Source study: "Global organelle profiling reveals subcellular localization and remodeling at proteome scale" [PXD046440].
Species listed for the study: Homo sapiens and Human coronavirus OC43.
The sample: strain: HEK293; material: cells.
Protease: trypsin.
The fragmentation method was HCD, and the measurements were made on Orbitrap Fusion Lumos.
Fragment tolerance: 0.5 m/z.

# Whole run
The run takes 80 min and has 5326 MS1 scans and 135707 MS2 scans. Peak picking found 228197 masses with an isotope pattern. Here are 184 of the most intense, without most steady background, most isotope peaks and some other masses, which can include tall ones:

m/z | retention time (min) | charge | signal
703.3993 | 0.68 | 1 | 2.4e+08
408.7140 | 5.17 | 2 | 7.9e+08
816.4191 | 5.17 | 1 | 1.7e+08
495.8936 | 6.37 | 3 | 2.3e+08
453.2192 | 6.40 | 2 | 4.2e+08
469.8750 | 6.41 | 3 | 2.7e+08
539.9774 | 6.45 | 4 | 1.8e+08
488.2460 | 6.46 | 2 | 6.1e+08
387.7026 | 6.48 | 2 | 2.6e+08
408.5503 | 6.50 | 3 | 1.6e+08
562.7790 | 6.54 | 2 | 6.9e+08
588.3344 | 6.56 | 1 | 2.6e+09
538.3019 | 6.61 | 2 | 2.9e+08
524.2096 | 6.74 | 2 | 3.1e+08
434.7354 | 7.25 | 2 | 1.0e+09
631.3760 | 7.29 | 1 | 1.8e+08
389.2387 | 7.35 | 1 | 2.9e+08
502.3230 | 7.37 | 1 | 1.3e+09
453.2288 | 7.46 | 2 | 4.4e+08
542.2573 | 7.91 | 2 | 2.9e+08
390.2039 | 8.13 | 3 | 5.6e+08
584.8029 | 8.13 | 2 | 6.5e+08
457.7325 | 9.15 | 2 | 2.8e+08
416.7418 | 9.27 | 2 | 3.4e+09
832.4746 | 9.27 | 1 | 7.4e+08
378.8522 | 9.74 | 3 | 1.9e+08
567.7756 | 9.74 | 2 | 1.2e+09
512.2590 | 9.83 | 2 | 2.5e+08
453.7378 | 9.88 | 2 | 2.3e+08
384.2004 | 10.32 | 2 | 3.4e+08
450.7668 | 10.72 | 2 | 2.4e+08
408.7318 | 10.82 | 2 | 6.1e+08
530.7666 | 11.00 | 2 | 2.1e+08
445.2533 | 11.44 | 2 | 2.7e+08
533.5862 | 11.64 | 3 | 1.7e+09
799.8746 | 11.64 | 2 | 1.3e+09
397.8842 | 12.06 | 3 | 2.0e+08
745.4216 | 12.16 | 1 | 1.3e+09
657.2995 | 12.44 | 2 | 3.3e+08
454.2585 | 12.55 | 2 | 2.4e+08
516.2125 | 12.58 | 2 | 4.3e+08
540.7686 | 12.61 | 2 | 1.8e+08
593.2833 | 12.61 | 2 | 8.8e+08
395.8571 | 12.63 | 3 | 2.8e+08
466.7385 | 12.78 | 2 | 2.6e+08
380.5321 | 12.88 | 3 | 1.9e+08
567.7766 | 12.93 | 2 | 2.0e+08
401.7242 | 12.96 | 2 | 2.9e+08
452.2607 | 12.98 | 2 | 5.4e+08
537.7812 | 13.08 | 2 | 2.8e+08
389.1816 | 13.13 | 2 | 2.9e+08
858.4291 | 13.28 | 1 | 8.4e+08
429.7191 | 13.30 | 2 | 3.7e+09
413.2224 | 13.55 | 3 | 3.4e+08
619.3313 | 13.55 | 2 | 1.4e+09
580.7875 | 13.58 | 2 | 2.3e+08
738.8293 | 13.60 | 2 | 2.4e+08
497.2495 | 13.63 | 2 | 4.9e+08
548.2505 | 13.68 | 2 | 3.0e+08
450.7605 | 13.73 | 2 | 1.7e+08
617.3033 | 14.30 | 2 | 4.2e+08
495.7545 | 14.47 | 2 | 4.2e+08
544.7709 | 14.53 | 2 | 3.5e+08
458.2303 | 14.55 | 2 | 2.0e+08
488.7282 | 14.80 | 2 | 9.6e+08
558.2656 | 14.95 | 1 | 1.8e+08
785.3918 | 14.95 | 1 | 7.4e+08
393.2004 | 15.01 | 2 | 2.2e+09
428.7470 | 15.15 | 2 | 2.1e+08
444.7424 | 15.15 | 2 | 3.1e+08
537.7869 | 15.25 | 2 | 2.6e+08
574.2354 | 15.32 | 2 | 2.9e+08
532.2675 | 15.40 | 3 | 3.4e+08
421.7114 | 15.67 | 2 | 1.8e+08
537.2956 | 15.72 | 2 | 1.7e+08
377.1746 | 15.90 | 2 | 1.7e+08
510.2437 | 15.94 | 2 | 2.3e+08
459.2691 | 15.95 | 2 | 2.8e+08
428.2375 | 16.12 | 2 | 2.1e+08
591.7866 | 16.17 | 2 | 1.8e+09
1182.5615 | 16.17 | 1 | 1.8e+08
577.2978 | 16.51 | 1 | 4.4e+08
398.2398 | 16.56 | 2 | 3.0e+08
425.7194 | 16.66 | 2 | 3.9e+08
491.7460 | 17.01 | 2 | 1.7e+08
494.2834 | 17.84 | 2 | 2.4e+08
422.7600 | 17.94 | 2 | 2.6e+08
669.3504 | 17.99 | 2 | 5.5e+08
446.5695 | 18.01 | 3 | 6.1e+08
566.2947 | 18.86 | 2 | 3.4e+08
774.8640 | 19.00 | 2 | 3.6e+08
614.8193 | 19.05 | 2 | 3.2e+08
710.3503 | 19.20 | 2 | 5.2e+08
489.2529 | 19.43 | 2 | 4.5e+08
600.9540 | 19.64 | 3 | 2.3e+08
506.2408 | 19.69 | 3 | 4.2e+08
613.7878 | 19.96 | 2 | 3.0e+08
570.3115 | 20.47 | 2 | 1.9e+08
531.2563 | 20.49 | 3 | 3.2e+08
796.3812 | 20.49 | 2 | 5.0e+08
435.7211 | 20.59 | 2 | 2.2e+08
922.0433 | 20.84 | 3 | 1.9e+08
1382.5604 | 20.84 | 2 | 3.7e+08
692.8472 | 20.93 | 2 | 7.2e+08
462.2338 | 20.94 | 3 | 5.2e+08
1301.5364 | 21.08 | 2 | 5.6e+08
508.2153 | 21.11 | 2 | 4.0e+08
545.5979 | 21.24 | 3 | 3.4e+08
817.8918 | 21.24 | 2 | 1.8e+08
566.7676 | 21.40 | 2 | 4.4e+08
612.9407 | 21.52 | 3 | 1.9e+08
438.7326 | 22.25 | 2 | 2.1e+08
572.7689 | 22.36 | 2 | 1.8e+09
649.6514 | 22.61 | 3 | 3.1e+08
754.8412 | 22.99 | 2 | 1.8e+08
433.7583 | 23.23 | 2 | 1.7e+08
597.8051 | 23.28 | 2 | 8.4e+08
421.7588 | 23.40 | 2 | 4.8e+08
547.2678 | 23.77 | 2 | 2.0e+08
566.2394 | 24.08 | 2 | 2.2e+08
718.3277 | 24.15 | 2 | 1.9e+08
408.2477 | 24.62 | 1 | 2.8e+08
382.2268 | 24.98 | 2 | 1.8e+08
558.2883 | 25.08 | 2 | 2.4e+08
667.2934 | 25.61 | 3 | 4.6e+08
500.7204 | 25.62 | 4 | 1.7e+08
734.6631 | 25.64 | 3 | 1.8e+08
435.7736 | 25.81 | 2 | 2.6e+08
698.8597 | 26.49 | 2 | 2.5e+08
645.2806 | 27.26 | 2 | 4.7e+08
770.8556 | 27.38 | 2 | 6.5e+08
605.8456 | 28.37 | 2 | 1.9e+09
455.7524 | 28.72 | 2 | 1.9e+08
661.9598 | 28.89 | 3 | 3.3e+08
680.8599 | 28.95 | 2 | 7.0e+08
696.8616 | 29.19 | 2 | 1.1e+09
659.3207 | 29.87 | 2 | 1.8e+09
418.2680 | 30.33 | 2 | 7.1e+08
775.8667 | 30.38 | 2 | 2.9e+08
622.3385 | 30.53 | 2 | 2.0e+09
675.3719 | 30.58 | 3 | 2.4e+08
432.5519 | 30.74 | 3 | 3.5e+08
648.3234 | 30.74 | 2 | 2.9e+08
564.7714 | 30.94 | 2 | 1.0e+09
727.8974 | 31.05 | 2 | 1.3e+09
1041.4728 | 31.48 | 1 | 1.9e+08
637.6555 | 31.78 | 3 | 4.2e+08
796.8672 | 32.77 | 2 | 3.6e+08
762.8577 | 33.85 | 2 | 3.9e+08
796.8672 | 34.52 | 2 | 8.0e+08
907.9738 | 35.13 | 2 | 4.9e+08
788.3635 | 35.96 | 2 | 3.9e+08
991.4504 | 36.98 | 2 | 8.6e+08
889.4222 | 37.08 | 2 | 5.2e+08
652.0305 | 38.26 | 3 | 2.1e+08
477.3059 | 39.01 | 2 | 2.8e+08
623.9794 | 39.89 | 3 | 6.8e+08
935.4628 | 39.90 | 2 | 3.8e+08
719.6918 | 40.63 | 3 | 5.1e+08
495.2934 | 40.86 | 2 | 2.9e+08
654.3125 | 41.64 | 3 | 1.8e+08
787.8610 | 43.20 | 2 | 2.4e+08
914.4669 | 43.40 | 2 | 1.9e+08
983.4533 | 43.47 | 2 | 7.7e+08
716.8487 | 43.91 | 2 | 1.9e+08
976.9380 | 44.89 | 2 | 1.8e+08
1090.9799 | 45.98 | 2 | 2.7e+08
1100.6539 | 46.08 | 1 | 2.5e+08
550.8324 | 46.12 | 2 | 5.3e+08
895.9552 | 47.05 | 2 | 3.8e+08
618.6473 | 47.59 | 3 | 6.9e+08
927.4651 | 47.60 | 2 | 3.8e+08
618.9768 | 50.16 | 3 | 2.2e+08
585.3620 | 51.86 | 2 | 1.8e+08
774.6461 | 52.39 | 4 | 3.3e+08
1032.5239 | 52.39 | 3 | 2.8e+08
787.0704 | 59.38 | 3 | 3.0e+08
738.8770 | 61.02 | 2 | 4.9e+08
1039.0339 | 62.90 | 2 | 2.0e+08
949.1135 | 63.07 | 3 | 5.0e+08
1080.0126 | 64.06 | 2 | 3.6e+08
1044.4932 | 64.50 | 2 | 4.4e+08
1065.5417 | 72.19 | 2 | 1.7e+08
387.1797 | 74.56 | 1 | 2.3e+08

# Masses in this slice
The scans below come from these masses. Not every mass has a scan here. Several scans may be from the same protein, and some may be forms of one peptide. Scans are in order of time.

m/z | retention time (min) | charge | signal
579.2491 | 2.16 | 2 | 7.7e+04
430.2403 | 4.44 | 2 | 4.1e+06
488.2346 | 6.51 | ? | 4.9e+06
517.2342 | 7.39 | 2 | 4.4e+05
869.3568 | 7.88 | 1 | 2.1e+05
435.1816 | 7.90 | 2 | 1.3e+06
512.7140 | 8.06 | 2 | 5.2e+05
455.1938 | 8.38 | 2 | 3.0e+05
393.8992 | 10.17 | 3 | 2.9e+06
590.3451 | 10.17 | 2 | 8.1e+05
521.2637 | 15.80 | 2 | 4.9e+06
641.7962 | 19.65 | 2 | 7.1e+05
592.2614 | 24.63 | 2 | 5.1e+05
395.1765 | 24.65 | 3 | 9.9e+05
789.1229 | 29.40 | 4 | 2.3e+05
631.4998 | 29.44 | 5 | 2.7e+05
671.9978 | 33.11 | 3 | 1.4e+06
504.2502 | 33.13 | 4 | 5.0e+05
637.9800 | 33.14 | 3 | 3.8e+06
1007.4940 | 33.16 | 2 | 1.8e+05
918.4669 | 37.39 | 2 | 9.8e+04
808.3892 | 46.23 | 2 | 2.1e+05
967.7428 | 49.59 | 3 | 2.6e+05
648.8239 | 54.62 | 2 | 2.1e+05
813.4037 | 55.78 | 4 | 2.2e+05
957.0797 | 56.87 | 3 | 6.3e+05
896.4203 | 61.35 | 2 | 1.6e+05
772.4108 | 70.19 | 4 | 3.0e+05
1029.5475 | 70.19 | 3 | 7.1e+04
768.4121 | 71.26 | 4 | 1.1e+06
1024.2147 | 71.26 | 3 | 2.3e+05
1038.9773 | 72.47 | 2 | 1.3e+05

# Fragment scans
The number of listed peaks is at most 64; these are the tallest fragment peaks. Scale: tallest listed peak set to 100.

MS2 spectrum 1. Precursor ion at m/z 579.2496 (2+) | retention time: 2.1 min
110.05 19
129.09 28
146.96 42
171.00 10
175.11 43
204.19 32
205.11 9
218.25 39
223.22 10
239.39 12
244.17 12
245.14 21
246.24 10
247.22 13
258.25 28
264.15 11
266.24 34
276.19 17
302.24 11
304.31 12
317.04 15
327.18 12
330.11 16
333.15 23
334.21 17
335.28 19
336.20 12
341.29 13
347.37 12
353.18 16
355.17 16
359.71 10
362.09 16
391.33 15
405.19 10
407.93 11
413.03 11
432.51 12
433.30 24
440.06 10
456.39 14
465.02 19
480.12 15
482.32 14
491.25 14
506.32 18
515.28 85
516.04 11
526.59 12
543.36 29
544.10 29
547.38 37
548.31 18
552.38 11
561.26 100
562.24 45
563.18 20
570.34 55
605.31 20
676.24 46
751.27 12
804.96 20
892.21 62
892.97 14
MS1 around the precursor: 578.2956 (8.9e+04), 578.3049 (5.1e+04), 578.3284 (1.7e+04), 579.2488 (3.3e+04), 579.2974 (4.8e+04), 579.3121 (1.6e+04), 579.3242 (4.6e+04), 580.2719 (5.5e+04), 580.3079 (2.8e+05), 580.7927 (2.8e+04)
Sequence: AGHSEAGGGSGDR
Est. probability: 99%
Peak annotations:
110.05 → Imm-H
129.09 → b2+
175.11 → y1+
266.24 → b3+
335.28 → b4-H2O+
353.18 → b4+
482.32 → b5+
491.25 → y5+
515.28 → y11++
570.34 → p-H2O++
605.31 → y7+
676.24 → y8+
892.21 → y10+

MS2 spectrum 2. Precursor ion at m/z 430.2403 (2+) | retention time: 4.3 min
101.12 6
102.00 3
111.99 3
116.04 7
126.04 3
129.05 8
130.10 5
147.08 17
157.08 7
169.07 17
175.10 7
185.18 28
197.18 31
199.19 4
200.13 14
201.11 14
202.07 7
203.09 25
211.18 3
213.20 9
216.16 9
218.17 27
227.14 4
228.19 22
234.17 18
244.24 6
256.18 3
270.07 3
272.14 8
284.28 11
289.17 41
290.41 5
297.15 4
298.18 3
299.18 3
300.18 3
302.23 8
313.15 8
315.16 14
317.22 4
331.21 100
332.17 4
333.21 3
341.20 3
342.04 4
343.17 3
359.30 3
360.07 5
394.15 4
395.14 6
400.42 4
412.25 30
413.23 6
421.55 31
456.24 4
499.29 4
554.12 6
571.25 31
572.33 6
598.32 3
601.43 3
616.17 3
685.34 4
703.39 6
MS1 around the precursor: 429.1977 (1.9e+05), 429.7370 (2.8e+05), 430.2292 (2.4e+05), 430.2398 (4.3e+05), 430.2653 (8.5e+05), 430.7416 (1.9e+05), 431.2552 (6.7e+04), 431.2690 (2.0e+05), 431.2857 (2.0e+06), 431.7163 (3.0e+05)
Sequence: RSVLDNR
Est. probability: 75%
Peak annotations:
129.05 → a1+
157.08 → y1-H2O+
175.10 → y1+
216.16 → a2+
227.14 → b2-NH3+
244.24 → b2+
272.14 → y2-NH3+
289.17 → y2+
315.16 → a3+
421.55 → p-H2O++
456.24 → b4+
499.29 → y4-H2O+
571.25 → b5+
572.33 → b5+ 13C
598.32 → y5-H2O+
703.39 → y6+

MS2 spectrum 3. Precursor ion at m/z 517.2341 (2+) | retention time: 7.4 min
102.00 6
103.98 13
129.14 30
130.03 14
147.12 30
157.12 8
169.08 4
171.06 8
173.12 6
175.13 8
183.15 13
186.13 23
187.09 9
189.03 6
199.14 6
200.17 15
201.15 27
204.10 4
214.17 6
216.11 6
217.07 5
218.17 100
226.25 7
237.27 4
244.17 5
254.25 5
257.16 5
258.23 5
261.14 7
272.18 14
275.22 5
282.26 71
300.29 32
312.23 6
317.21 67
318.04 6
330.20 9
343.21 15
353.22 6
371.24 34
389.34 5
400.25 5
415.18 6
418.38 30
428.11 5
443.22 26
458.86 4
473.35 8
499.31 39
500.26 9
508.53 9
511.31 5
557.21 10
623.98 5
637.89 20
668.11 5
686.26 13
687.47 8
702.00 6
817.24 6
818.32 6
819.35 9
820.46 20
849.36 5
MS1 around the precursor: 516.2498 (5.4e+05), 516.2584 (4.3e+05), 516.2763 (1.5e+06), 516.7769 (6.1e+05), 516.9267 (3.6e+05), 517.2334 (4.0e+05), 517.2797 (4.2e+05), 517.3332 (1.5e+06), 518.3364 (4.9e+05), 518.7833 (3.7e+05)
Sequence: ESMENPQAK
Est. probability: 99%
Peak annotations:
102.00 → a1+
103.98 → Imm-M
129.14 → y1-H2O+
147.12 → y1+
189.03 → a2+
199.14 → b2-H2O+
200.17 → y2-H2O+
201.15 → y2-NH3+
217.07 → b2+
218.17 → y2+
330.20 → b3-H2O+
443.22 → y4+
508.53 → p-H2O++
557.21 → y5+
686.26 → y6+

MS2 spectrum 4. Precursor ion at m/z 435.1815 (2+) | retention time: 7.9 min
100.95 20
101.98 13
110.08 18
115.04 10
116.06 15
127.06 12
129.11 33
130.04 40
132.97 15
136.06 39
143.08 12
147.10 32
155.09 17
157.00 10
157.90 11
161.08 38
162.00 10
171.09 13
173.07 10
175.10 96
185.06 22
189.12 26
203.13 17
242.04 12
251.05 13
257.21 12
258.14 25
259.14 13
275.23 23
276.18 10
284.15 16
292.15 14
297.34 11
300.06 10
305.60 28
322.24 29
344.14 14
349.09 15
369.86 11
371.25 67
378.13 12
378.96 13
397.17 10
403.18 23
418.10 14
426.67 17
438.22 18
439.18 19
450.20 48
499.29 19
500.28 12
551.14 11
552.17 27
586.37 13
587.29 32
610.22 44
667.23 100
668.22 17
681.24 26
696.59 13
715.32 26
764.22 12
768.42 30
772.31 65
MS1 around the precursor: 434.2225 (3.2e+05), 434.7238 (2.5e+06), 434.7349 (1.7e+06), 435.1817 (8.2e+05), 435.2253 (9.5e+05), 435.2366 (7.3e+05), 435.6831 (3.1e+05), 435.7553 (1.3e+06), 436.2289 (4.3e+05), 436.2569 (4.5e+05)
Sequence: DSGC(cam)QFR
Est. probability: 99%
Peak annotations:
175.10 → y1+
185.06 → b2-H2O+
203.13 → b2+
242.04 → b3-H2O+
305.60 → y4++
322.24 → y2+
450.20 → y3+
610.22 → y4+
667.23 → y5+
668.22 → y5+ 13C

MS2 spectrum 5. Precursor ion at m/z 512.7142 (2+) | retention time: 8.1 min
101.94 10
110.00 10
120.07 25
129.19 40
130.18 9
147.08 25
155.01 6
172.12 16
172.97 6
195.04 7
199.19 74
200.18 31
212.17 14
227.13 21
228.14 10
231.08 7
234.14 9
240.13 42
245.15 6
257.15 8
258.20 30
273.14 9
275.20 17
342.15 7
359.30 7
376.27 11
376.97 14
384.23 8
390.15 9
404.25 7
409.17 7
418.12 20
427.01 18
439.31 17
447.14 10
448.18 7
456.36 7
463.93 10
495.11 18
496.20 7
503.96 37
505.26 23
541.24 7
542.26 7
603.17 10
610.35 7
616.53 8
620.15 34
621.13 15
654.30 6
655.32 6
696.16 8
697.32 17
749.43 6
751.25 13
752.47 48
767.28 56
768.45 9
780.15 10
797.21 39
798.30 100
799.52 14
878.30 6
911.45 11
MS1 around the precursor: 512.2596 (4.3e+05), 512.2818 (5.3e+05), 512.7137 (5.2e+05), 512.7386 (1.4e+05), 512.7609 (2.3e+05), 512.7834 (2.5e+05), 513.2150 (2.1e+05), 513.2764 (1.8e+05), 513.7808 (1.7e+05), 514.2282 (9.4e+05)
Sequence: EQFDDDQK
Est. probability: 99%
Peak annotations:
120.07 → Imm-F
129.19 → y1-H2O+
147.08 → y1+
240.13 → b2-H2O+
257.15 → y2-H2O+
258.20 → b2+
275.20 → y2+
384.23 → y6++
390.15 → y3+
503.96 → p-H2O++
505.26 → y4+
620.15 → y5+
621.13 → y5+ 13C
749.43 → y6-H2O+
767.28 → y6+
768.45 → y6+ 13C

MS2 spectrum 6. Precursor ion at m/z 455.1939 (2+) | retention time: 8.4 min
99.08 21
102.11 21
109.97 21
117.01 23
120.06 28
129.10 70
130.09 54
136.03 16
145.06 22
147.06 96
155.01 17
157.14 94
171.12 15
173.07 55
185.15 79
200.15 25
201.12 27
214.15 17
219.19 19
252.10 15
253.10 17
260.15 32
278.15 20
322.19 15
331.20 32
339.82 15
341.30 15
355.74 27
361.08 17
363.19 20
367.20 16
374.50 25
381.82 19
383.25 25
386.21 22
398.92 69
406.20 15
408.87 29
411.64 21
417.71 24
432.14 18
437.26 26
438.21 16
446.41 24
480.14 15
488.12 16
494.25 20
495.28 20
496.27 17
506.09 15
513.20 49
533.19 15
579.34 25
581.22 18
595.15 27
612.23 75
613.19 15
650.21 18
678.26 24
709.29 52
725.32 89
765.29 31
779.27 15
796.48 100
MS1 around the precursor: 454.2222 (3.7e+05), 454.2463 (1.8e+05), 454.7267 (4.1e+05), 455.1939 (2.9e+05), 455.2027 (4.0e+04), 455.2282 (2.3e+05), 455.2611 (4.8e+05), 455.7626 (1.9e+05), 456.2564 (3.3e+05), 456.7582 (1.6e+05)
Sequence: AENDMAMK
Est. probability: 99%
Peak annotations:
129.10 → y1-H2O+
147.06 → y1+
173.07 → a2+
201.12 → b2+
260.15 → y2-H2O+
278.15 → y2+
331.20 → y3-H2O+
446.41 → p-H2O++
480.14 → y4+
595.15 → y5+
709.29 → y6+

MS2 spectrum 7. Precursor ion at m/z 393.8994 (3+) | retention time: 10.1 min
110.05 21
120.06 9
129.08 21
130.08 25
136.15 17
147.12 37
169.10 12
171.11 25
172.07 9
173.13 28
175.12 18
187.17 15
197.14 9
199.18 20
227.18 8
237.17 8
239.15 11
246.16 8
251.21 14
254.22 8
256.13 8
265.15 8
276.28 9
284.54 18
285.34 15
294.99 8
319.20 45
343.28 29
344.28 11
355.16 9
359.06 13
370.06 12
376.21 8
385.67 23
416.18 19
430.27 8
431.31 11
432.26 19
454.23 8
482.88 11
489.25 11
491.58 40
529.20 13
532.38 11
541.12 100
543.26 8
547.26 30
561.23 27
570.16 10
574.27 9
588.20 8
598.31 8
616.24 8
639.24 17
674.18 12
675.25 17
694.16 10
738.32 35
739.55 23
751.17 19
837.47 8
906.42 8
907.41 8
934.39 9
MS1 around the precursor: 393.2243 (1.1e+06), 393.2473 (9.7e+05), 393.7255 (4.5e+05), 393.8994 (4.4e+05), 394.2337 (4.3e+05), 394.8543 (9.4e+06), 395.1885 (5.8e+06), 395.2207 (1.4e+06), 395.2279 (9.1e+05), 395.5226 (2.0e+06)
Sequence: VVRPQGAEPVK
Est. probability: 99%
Peak annotations:
129.08 → y1-H2O+
130.08 → y1-NH3+
147.12 → y1+
171.11 → a2+
199.18 → b2+
246.16 → y2+
319.20 → b6++
343.28 → y3+
454.23 → y4-H2O+
491.58 → y9++
541.12 → y10++
543.26 → y5+
837.47 → b8+
934.39 → b9+

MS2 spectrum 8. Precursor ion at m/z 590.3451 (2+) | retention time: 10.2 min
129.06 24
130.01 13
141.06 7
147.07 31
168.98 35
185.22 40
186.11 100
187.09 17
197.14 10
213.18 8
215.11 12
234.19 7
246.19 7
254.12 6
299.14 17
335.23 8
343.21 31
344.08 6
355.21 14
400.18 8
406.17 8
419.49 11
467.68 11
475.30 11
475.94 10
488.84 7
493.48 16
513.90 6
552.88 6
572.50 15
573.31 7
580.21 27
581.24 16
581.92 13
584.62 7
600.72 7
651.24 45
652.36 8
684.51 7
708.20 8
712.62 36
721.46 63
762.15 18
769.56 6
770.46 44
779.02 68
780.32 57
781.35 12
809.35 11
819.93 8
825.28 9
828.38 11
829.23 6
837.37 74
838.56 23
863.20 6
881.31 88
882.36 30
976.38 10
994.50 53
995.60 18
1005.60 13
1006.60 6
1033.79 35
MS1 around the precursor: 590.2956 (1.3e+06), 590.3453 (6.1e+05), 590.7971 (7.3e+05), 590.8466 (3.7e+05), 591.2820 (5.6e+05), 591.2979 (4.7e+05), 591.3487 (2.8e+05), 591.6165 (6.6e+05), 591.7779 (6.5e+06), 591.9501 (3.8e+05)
Same neutral mass as scan 7, in a different charge state and at about the same time. The peaks in common include that scan's b8+, y1+, y2+ and y3+.
Sequence: VVRPQGAEPVK
Est. probability: 99%
Peak annotations:
129.06 → y1-H2O+
147.07 → y1+
246.19 → y2+
343.21 → y3+
355.21 → b3+
419.49 → b8++
467.68 → b9++
580.21 → b5+
708.20 → b7+
825.28 → y8+
837.37 → b8+
838.56 → b8+ 13C
1033.79 → b10+

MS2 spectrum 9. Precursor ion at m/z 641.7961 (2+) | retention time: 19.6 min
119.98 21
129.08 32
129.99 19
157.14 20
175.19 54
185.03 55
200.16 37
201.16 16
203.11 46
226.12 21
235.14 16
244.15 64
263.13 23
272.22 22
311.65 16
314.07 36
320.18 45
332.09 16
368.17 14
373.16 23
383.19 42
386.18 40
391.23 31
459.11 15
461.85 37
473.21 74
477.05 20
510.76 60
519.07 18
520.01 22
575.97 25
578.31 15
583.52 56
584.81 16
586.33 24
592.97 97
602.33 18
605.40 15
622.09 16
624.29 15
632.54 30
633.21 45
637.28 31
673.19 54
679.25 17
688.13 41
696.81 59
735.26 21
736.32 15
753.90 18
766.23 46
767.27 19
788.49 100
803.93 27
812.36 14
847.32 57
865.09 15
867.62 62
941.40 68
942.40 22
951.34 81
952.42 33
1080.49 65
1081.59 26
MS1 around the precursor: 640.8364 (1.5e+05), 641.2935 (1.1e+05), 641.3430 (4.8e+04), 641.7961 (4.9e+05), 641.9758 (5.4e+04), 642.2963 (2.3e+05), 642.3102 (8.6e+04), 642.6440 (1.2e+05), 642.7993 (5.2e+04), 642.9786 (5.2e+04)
Sequence: TTEYDSISPNR
Est. probability: 99%
Peak annotations:
157.14 → y1-H2O+
175.19 → y1+ or a2+
185.03 → b2-H2O+
203.11 → b2+
314.07 → b3-H2O+
332.09 → b3+
368.17 → y3-H2O+
386.18 → y3+
473.21 → y4+
477.05 → b4-H2O+
586.33 → y5+
673.19 → y6+
679.25 → b6-H2O+
788.49 → y7+
951.34 → y8+
952.42 → y8+ 13C
1080.49 → y9+
1081.59 → y9+ 13C

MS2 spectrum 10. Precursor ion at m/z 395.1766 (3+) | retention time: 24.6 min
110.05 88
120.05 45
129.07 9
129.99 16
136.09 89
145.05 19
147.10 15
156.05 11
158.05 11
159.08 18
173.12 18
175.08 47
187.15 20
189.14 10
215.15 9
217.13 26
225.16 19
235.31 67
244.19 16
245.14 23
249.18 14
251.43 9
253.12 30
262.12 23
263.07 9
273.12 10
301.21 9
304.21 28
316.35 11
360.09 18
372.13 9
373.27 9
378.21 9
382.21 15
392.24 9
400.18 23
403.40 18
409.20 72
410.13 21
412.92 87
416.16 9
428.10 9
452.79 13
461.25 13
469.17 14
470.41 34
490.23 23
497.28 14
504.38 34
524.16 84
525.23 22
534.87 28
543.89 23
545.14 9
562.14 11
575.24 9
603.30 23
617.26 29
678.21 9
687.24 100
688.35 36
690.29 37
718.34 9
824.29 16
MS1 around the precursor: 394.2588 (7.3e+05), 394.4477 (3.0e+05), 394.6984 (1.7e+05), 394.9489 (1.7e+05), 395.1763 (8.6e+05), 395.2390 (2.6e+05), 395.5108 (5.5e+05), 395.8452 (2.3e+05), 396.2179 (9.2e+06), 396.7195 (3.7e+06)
Sequence: PFDHYDFSR
Est. probability: 99%
Peak annotations:
110.05 → Imm-H
120.05 → Imm-F
136.09 → Imm-Y
158.05 → y1-NH3+
175.08 → y1+
217.13 → a2+
245.14 → b2+
249.18 → b4++
262.12 → y2+
360.09 → b3+
409.20 → y3+
410.13 → y3+ 13C
412.92 → y6++
452.79 → b7-H2O++
470.41 → y7++
497.28 → b4+
524.16 → y4+
525.23 → y4+ 13C
543.89 → y8++
687.24 → y5+
688.35 → y5+ 13C
824.29 → y6+

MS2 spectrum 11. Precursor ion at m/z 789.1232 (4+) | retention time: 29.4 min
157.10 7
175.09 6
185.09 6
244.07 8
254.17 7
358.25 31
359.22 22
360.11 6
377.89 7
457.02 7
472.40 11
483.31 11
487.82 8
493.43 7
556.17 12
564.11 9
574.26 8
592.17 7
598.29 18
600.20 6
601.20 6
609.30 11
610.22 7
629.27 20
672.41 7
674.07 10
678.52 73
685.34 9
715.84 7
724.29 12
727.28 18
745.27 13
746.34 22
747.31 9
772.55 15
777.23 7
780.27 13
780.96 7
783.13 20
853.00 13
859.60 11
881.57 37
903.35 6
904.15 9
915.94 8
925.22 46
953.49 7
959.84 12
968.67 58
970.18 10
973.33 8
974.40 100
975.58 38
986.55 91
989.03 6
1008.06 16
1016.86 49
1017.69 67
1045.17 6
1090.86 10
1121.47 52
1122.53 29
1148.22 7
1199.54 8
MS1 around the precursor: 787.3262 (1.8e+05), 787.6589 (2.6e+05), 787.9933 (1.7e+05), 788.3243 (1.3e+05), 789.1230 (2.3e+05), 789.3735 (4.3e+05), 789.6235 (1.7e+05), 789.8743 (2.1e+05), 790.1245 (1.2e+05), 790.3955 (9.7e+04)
Sequence: RNVLDSSSDFPSSGEGATFTQSHHHLPSR
Est. probability: 99%
Peak annotations:
157.10 → y1-H2O+
175.09 → y1+
244.07 → y2-H2O+
254.17 → b2-NH3+
472.40 → y4+
483.31 → b4+
487.82 → b9++
598.29 → b5+
600.20 → y10++
609.30 → y5+
674.07 → y11++
678.52 → y19+++
685.34 → b6+
724.29 → y12++
727.28 → y20+++
746.34 → y6+
747.31 → y6+ 13C
780.96 → b15-H2O++
853.00 → y15++ or y24+++
881.57 → y16++
915.94 → y17-H2O++
925.22 → y17++
953.49 → y8-NH3+
968.67 → y18++
974.40 → b9+
975.58 → b9+ 13C
1008.06 → y19-H2O++
1016.86 → y19++
1090.86 → y20++
1121.47 → b10+
1122.53 → b10+ 13C
1148.22 → y21++
1199.54 → y10+

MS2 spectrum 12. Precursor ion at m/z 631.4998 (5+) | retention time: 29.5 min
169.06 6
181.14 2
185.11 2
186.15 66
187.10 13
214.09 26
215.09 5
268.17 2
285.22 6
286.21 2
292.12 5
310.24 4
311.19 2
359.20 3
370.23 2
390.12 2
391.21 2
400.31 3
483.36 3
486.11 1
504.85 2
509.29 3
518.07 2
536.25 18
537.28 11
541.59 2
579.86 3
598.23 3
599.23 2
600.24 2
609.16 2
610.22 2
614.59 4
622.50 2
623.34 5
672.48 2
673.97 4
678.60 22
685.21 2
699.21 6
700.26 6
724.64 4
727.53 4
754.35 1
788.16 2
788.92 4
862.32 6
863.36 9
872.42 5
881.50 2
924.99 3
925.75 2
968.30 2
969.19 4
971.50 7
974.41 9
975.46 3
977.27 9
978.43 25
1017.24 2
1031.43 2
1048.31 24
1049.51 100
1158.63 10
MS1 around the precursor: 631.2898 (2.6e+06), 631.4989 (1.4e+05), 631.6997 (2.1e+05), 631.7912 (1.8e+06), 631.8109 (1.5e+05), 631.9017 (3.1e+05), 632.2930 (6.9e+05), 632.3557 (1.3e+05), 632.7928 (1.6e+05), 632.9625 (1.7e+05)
Same neutral mass as scan 11, in a different charge state and at about the same time. The peaks in common include that scan's b4+, b5+, b6+, b9+, y11++, y17++, y19+++ and y20+++.
Sequence: RNVLDSSSDFPSSGEGATFTQSHHHLPSR
Est. probability: 99%
Peak annotations:
359.20 → y3+
483.36 → b4+
598.23 → b5+
673.97 → y11++
678.60 → y19+++
685.21 → b6+
727.53 → y20+++
872.42 → y16-H2O++
924.99 → y17++
974.41 → b9+
975.46 → b9+ 13C
978.43 → b19++

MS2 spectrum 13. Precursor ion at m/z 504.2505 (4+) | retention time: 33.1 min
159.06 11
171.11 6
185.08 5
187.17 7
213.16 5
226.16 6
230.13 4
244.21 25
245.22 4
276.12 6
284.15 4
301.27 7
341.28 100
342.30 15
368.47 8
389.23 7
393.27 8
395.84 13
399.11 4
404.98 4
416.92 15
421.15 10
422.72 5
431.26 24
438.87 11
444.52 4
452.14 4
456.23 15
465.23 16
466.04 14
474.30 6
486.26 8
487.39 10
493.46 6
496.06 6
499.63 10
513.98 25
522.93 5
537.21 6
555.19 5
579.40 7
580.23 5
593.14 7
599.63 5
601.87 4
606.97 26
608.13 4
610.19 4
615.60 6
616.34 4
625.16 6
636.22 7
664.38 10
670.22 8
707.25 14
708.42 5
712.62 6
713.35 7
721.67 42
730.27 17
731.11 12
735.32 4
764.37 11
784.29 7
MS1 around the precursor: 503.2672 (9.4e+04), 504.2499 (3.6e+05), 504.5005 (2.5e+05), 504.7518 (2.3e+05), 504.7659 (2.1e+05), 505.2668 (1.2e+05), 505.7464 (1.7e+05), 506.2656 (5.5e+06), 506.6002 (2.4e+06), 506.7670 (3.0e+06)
Sequence: ETAHWKPPPWNDVDPPK
Est. probability: 90%
Peak annotations:
159.06 → Imm-W
244.21 → y2+
284.15 → b3-H2O+
341.28 → y3+
421.15 → b4-H2O+
456.23 → y4+
465.23 → b8-H2O++
474.30 → b8++
487.39 → b12+++
513.98 → b9-H2O++
522.93 → b9++
555.19 → y5+
606.97 → b10-H2O++
625.16 → b5+
670.22 → y6+
721.67 → b12-H2O++ or b12-NH3++
730.27 → b12++
735.32 → b6-H2O+
784.29 → y7+

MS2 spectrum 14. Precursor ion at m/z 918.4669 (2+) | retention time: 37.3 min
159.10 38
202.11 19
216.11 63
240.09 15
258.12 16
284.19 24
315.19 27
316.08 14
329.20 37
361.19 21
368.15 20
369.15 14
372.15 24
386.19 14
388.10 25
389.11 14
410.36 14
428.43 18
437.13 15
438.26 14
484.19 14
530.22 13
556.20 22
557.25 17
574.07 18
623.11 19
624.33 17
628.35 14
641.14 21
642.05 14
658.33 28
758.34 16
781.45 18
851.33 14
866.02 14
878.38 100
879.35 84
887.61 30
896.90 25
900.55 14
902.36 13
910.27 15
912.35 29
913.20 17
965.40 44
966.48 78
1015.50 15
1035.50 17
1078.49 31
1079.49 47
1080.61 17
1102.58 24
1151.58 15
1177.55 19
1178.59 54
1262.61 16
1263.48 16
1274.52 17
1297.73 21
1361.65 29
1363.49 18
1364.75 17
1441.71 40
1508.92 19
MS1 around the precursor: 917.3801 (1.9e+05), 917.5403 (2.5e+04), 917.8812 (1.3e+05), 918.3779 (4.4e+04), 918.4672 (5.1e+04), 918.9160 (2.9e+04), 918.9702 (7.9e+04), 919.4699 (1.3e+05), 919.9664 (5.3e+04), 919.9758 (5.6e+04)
Sequence: EQQSWVISPPQPSPQK
Est. probability: 99%
Peak annotations:
159.10 → Imm-W
240.09 → b2-H2O+
258.12 → b2+
368.15 → b3-H2O+
372.15 → y3+
386.19 → b3+
556.20 → y5+
641.14 → b5-H2O+
758.34 → b6+
781.45 → y7+
878.38 → y8+
965.40 → y9+
1078.49 → y10+
1177.55 → y11+
1262.61 → b11-H2O+
1263.48 → b11-NH3+

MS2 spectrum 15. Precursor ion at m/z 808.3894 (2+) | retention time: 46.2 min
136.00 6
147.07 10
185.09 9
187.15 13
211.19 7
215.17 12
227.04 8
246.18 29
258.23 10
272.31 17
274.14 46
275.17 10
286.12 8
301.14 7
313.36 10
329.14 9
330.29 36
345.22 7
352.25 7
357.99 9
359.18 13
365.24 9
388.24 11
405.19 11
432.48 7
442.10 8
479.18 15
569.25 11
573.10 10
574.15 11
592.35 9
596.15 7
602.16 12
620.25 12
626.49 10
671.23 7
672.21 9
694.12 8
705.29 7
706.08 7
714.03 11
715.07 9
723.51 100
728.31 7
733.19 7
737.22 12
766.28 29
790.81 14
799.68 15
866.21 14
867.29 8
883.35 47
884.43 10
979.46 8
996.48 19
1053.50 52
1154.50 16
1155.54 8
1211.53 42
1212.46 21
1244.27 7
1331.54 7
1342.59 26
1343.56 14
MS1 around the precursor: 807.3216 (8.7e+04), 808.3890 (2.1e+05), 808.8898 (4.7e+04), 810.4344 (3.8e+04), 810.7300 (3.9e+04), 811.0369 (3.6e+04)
Sequence: SWMGTGLC(cam)PGPLSPR
Est. probability: 99%
Peak annotations:
246.18 → a2+
274.14 → b2+
359.18 → y3+
405.19 → b3+
442.10 → y8++
569.25 → y5+
602.16 → b6-H2O+
620.25 → b6+
723.51 → y7+
733.19 → b7+
799.68 → p-H2O++
883.35 → y8+
884.43 → y8+ 13C
979.46 → y9-NH3+
996.48 → y9+
1053.50 → y10+
1154.50 → y11+
1155.54 → y11+ 13C
1211.53 → y12+
1212.46 → y12+ 13C
1342.59 → y13+
1343.56 → y13+ 13C

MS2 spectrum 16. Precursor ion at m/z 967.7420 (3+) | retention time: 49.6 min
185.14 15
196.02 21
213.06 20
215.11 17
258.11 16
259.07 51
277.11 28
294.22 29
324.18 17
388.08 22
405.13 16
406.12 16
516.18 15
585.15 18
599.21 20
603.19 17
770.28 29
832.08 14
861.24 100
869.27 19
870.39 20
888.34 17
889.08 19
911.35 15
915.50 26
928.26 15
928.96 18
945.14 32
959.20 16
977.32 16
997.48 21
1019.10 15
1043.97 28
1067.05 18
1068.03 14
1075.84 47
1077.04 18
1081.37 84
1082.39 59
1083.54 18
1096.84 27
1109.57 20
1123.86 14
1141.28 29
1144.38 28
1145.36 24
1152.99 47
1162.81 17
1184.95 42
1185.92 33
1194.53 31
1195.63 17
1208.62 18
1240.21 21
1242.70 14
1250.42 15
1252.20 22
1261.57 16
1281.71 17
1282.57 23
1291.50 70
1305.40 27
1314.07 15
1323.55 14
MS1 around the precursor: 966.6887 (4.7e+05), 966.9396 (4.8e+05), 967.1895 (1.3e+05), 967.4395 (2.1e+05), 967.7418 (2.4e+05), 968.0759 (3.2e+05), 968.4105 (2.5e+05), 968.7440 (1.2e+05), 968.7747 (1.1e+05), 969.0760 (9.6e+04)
Sequence: EM(ox)EQSMNM(ox)LNSNHELPDVSEFMTR
Est. probability: 70%
Other contenders: EM(ox)EQSM(ox)NMLNSNHELPDVSEFMTR (25%)
The peaks do not settle the modification site.
Peak annotations, taking the likeliest candidate:
258.11 → y2-H2O+
259.07 → b2-H2O+ or y2-NH3+
277.11 → b2+
388.08 → b3-H2O+
516.18 → b4-H2O+
603.19 → b5-H2O+
770.28 → y6+
869.27 → y7+
888.34 → y15++
911.35 → b15++
945.14 → y16++
959.20 → b16++
1075.84 → y18++
1081.37 → y9+
1082.39 → y9+ 13C
1141.28 → y19++
1184.95 → y20++
1194.53 → y10+
1195.63 → y10+ 13C
1323.55 → y11+

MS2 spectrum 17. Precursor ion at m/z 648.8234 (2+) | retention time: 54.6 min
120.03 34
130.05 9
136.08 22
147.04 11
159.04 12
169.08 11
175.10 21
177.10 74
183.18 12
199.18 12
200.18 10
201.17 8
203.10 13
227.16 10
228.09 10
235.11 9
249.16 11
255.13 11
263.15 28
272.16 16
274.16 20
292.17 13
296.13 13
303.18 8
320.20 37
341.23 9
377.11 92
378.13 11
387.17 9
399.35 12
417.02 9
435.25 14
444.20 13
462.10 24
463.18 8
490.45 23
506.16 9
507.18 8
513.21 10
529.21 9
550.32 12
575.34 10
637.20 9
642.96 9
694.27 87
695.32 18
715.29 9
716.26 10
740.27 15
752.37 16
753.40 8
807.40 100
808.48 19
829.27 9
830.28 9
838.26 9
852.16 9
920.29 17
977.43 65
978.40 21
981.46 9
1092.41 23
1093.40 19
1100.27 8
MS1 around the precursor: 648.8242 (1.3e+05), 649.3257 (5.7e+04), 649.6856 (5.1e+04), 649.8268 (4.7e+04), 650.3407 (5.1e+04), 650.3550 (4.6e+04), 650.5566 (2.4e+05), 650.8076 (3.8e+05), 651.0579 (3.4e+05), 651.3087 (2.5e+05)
Sequence: (cam)-FDGILGMAYPR
Est. probability: 65%
Other contenders: FD(cam)GILGMAYPR (5%)
The peaks do not settle the modification site.
Peak annotations, taking the likeliest candidate:
120.03 → Imm-F
136.08 → Imm-Y
175.10 → y1+
177.10 → a1+
255.13 → y2-NH3+
272.16 → y2+
292.17 → a2+
320.20 → b2+
377.11 → b3+
378.13 → b3+ 13C
435.25 → y3+
506.16 → y4+
575.34 → a5+
637.20 → y5+
694.27 → y6+
695.32 → y6+ 13C
807.40 → y7+
808.48 → y7+ 13C
977.43 → y9+
978.40 → y9+ 13C
1092.41 → y10+
1093.40 → y10+ 13C

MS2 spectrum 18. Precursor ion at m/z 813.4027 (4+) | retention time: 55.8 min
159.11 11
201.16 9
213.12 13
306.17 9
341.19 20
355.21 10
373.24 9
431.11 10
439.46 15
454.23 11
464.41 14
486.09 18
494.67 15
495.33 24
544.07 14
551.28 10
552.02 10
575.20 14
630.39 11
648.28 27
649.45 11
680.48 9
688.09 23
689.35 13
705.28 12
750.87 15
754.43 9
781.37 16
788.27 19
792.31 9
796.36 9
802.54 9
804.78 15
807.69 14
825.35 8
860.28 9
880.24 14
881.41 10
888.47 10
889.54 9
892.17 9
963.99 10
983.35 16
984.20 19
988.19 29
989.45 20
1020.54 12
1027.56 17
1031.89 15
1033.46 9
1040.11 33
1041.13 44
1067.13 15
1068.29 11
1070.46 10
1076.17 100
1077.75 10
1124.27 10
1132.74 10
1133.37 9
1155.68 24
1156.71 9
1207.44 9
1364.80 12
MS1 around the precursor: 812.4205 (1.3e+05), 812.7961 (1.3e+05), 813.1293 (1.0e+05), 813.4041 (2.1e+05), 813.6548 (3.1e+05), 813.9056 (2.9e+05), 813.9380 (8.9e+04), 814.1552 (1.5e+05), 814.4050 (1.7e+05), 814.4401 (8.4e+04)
Sequence: SPHTPQPDQIANGFFLHSQEMSILNSNIK
Est. probability: 99%
Peak annotations:
373.24 → b7++
494.67 → b9++
551.28 → b10++
575.20 → y5+
648.28 → b6+
649.45 → b6+ 13C
750.87 → y13++
807.69 → y14++
860.28 → b8+
888.47 → y8+
983.35 → y17++
988.19 → b9+ or b18++
1040.11 → y18++

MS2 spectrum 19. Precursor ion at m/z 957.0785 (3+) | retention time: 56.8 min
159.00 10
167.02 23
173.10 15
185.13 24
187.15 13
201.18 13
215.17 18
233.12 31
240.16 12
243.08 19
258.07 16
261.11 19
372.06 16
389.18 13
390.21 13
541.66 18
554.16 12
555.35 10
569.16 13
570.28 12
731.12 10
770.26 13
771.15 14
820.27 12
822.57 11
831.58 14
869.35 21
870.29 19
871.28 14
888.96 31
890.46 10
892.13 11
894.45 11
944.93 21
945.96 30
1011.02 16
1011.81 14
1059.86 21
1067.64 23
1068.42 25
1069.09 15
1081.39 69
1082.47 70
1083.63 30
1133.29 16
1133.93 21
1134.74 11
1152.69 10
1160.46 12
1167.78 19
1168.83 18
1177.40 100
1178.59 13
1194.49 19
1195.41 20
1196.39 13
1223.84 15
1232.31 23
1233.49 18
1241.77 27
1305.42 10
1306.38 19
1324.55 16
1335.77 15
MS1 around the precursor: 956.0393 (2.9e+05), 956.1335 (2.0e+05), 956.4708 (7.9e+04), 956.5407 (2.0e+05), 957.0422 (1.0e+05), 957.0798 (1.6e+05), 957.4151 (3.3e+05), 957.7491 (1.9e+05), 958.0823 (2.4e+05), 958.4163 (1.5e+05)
Sequence: EMEQSMNMLNSNHELPDVSEFMTR
Est. probability: 99%
Peak annotations:
233.12 → a2+
243.08 → b2-H2O+
258.07 → y2-H2O+
261.11 → b2+
372.06 → b3-H2O+
389.18 → y3-H2O+
554.16 → y4+
731.12 → y12++
770.26 → y6+
831.58 → y14++
869.35 → y7+
944.93 → y16++
1067.64 → y18++
1081.39 → y9+
1133.29 → y19++
1177.40 → y10-NH3+
1178.59 → y10-NH3+ 13C
1194.49 → y10+
1305.42 → y22++ or y11-H2O+

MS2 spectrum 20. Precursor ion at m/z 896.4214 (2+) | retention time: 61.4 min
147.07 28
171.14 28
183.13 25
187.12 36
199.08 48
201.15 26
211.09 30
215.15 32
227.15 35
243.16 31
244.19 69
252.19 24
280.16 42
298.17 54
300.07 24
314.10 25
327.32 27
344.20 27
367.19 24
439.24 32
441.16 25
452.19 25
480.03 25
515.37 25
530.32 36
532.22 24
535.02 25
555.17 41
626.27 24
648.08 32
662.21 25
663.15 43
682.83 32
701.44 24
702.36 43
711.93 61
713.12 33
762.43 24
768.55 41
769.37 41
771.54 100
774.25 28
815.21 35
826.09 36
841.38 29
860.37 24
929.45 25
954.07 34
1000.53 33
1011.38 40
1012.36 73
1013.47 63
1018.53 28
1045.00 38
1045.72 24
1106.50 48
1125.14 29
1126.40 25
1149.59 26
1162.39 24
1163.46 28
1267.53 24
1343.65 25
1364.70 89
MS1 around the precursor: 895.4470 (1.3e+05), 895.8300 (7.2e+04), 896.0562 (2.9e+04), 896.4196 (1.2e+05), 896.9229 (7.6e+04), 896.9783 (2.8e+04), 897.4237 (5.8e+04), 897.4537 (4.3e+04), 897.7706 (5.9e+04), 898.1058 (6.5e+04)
Sequence: YSPTDNNANIFNFFK
Est. probability: 90%
Peak annotations:
147.07 → y1+
441.16 → y3+
555.17 → y4+
702.36 → y5+
762.43 → y13-H2O++
771.54 → y13++
774.25 → b7-H2O+
815.21 → y6+ or y14++
929.45 → y7+
1000.53 → y8+
1343.65 → y11+

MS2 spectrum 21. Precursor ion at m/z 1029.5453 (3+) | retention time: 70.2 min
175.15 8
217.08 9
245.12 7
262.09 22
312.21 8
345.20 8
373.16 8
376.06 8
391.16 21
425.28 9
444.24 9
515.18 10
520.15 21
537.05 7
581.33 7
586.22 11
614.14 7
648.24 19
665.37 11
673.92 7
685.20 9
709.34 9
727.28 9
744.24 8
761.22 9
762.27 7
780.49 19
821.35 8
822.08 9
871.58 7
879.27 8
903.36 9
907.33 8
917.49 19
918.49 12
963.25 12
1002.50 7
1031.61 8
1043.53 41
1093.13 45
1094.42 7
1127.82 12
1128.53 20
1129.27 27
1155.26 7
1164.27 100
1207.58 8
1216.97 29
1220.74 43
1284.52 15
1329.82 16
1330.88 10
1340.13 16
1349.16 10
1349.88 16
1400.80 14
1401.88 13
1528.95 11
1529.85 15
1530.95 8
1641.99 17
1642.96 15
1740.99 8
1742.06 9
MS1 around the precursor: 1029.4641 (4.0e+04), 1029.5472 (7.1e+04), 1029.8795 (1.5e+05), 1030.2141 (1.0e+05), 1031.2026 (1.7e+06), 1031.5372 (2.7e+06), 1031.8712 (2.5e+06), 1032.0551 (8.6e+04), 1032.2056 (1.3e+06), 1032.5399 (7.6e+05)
Sequence: M(ox)NEEQIAAVC(cam)LAVLQALSVLHAQGVIHR
Est. probability: 99%
Peak annotations:
175.15 → y1+
245.12 → b2-NH3+
262.09 → b2+
312.21 → y2+
373.16 → b3-H2O+
391.16 → b3+
425.28 → y3+
520.15 → b4+
581.33 → y5+
648.24 → b5+
665.37 → y12++
673.92 → b12++
709.34 → y6+
744.24 → b6-NH3+
761.22 → b6+
780.49 → y7+
821.35 → y15++
879.27 → b16++
903.36 → b8+
917.49 → y8+
918.49 → y8+ 13C
963.25 → y18++
1002.50 → b9+
1043.53 → y19++
1128.53 → y21++
1284.52 → y24++
1329.82 → y12+
1330.88 → y12+ 13C
1349.16 → y25++
1400.80 → y13+
1401.88 → y13+ 13C
1528.95 → y14+
1641.99 → y15+
1642.96 → y15+ 13C
1740.99 → y16+
1742.06 → y16+ 13C

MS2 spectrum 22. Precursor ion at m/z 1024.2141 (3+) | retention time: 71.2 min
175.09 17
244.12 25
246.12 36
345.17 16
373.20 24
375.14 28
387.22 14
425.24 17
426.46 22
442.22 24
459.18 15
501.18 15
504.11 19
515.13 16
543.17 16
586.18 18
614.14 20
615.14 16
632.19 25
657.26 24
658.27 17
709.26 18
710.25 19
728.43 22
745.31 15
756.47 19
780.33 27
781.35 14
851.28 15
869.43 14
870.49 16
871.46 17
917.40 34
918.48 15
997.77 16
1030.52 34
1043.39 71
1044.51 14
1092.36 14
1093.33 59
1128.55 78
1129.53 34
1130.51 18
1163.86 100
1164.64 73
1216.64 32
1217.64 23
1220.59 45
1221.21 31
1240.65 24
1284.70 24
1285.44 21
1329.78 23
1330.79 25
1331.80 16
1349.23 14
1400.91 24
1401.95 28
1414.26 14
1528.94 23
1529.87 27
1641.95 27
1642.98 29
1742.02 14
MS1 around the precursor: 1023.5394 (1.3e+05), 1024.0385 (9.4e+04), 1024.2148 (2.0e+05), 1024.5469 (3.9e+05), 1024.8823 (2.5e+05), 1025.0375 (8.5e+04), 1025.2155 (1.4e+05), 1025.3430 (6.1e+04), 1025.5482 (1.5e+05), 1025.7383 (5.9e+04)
Against scan 21, the neutral mass is about 15.99 Da lighter. The peaks in common include that scan's y12+, y13+, y14+, y15+, y19++, y21++, y24++ and y25++. Shifted by that mass: that scan's b2+ to 246.12, b3+ to 375.14, b4+ to 504.11, b5+ to 632.19, b6+ to 745.31.
Sequence: MNEEQIAAVC(cam)LAVLQALSVLHAQGVIHR
Est. probability: 99%
Peak annotations:
175.09 → y1+
246.12 → b2+
375.14 → b3+
425.24 → y3+
459.18 → y8++
504.11 → b4+
614.14 → b5-H2O+
632.19 → b5+
709.26 → y6+
745.31 → b6+
780.33 → y7+
781.35 → y7+ 13C
869.43 → b8-H2O+
871.46 → b16++ or y16++
917.40 → y8+
918.48 → y8+ 13C
1030.52 → y9+
1043.39 → y19++
1128.55 → y21++
1163.86 → y22++
1216.64 → y11+
1217.64 → y11+ 13C
1220.59 → y23++
1284.70 → y24++
1329.78 → y12+
1349.23 → y25++
1400.91 → y13+
1528.94 → y14+
1641.95 → y15+
1642.98 → y15+ 13C

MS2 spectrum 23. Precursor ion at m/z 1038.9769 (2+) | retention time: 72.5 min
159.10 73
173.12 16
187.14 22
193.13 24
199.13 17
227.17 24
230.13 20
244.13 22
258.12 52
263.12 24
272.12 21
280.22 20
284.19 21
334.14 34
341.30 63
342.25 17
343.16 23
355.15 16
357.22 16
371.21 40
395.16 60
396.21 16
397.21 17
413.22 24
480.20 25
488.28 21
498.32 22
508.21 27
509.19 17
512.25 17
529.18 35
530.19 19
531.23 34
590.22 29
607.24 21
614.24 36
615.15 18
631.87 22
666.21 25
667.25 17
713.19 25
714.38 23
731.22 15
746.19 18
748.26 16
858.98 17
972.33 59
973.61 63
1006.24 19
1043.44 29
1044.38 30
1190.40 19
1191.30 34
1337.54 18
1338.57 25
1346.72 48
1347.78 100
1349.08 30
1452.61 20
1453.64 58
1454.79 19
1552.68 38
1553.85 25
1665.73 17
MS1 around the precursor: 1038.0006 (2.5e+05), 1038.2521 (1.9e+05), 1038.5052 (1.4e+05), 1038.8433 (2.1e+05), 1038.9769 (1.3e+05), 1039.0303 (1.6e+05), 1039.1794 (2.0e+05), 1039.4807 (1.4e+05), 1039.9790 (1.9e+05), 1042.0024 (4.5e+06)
Sequence: EPWLVDFFAPWC(cam)PPC(cam)R
Est. probability: 99%
Peak annotations:
159.10 → Imm-W
199.13 → a2+
227.17 → b2+
395.16 → b3-H2O+
396.21 → b3-H2O+ 13C
413.22 → b3+
498.32 → a4+
508.21 → b4-H2O+
512.25 → y4-NH3+
529.18 → y4+
607.24 → b5-H2O+
972.33 → y7+
1043.44 → y8+
1190.40 → y9+
1337.54 → y10+
1452.61 → y11+

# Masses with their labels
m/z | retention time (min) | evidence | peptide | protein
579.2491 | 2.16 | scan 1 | AGHSEAGGGSGDR | PAK4
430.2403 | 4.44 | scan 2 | RSVLDNR (uncertain) | -
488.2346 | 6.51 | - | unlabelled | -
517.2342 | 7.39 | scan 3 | ESMENPQAK | CAMSAP2
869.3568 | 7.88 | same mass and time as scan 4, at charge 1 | DSGC(cam)QFR | CAMSAP2
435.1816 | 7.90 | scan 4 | DSGC(cam)QFR | CAMSAP2
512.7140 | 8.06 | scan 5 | EQFDDDQK | CAMSAP2
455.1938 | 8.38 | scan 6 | AENDMAMK | CAMSAP2
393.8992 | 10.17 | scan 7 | VVRPQGAEPVK | CAMSAP2
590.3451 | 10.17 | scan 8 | VVRPQGAEPVK | CAMSAP2
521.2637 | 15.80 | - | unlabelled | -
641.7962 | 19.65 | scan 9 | TTEYDSISPNR | PLK4
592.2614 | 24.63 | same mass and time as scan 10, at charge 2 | PFDHYDFSR | CAMSAP2
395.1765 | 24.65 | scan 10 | PFDHYDFSR | CAMSAP2
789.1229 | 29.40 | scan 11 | RNVLDSSSDFPSSGEGATFTQSHHHLPSR | CAMSAP2
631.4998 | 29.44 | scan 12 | RNVLDSSSDFPSSGEGATFTQSHHHLPSR | CAMSAP2
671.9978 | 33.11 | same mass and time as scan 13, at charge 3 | ETAHWKPPPWNDVDPPK | NDUFS2
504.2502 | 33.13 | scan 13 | ETAHWKPPPWNDVDPPK | NDUFS2
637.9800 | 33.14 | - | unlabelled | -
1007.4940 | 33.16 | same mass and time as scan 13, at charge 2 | ETAHWKPPPWNDVDPPK | NDUFS2
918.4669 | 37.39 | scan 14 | EQQSWVISPPQPSPQK | CAMSAP2
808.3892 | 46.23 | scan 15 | SWMGTGLC(cam)PGPLSPR | ATAD3B
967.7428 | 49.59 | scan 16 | EM(ox)EQSMNM(ox)LNSNHELPDVSEFMTR (site uncertain) | EMC7
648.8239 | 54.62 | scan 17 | (cam)-FDGILGMAYPR (uncertain) | CTSD, if the peptide is right
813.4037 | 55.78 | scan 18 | SPHTPQPDQIANGFFLHSQEMSILNSNIK | CAMSAP2
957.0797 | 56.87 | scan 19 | EMEQSMNMLNSNHELPDVSEFMTR | EMC7
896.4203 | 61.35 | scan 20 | YSPTDNNANIFNFFK | PLK4
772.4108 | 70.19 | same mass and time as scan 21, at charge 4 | M(ox)NEEQIAAVC(cam)LAVLQALSVLHAQGVIHR | PAK4
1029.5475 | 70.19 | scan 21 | M(ox)NEEQIAAVC(cam)LAVLQALSVLHAQGVIHR | PAK4
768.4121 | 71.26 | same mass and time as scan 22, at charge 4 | MNEEQIAAVC(cam)LAVLQALSVLHAQGVIHR | PAK4
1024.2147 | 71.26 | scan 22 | MNEEQIAAVC(cam)LAVLQALSVLHAQGVIHR | PAK4
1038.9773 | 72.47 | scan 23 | EPWLVDFFAPWC(cam)PPC(cam)R | DNAJC10

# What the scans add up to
- Scans 1, 21 and 22: 2 peptides of Serine/threonine-protein kinase PAK 4 (PAK4, O96013). These scans cover residues 139-151 and 412-439 of its 591 residues.
- Scans 3, 4, 5, 6, 7, 8, 10, 11, 12, 14 and 18: 9 peptides of Calmodulin-regulated spectrin-associated protein 2 (CAMSAP2, Q08AD1). These scans cover residues 21-29, 346-356, 369-397, 566-594, 850-858, 924-939, 1151-1158, 1171-1178 and 1404-1410 of its 1489 residues.
- Scans 9 and 20: 2 peptides of Serine/threonine-protein kinase PLK4 (PLK4, O00444). These scans cover residues 420-434 and 492-502 of its 970 residues.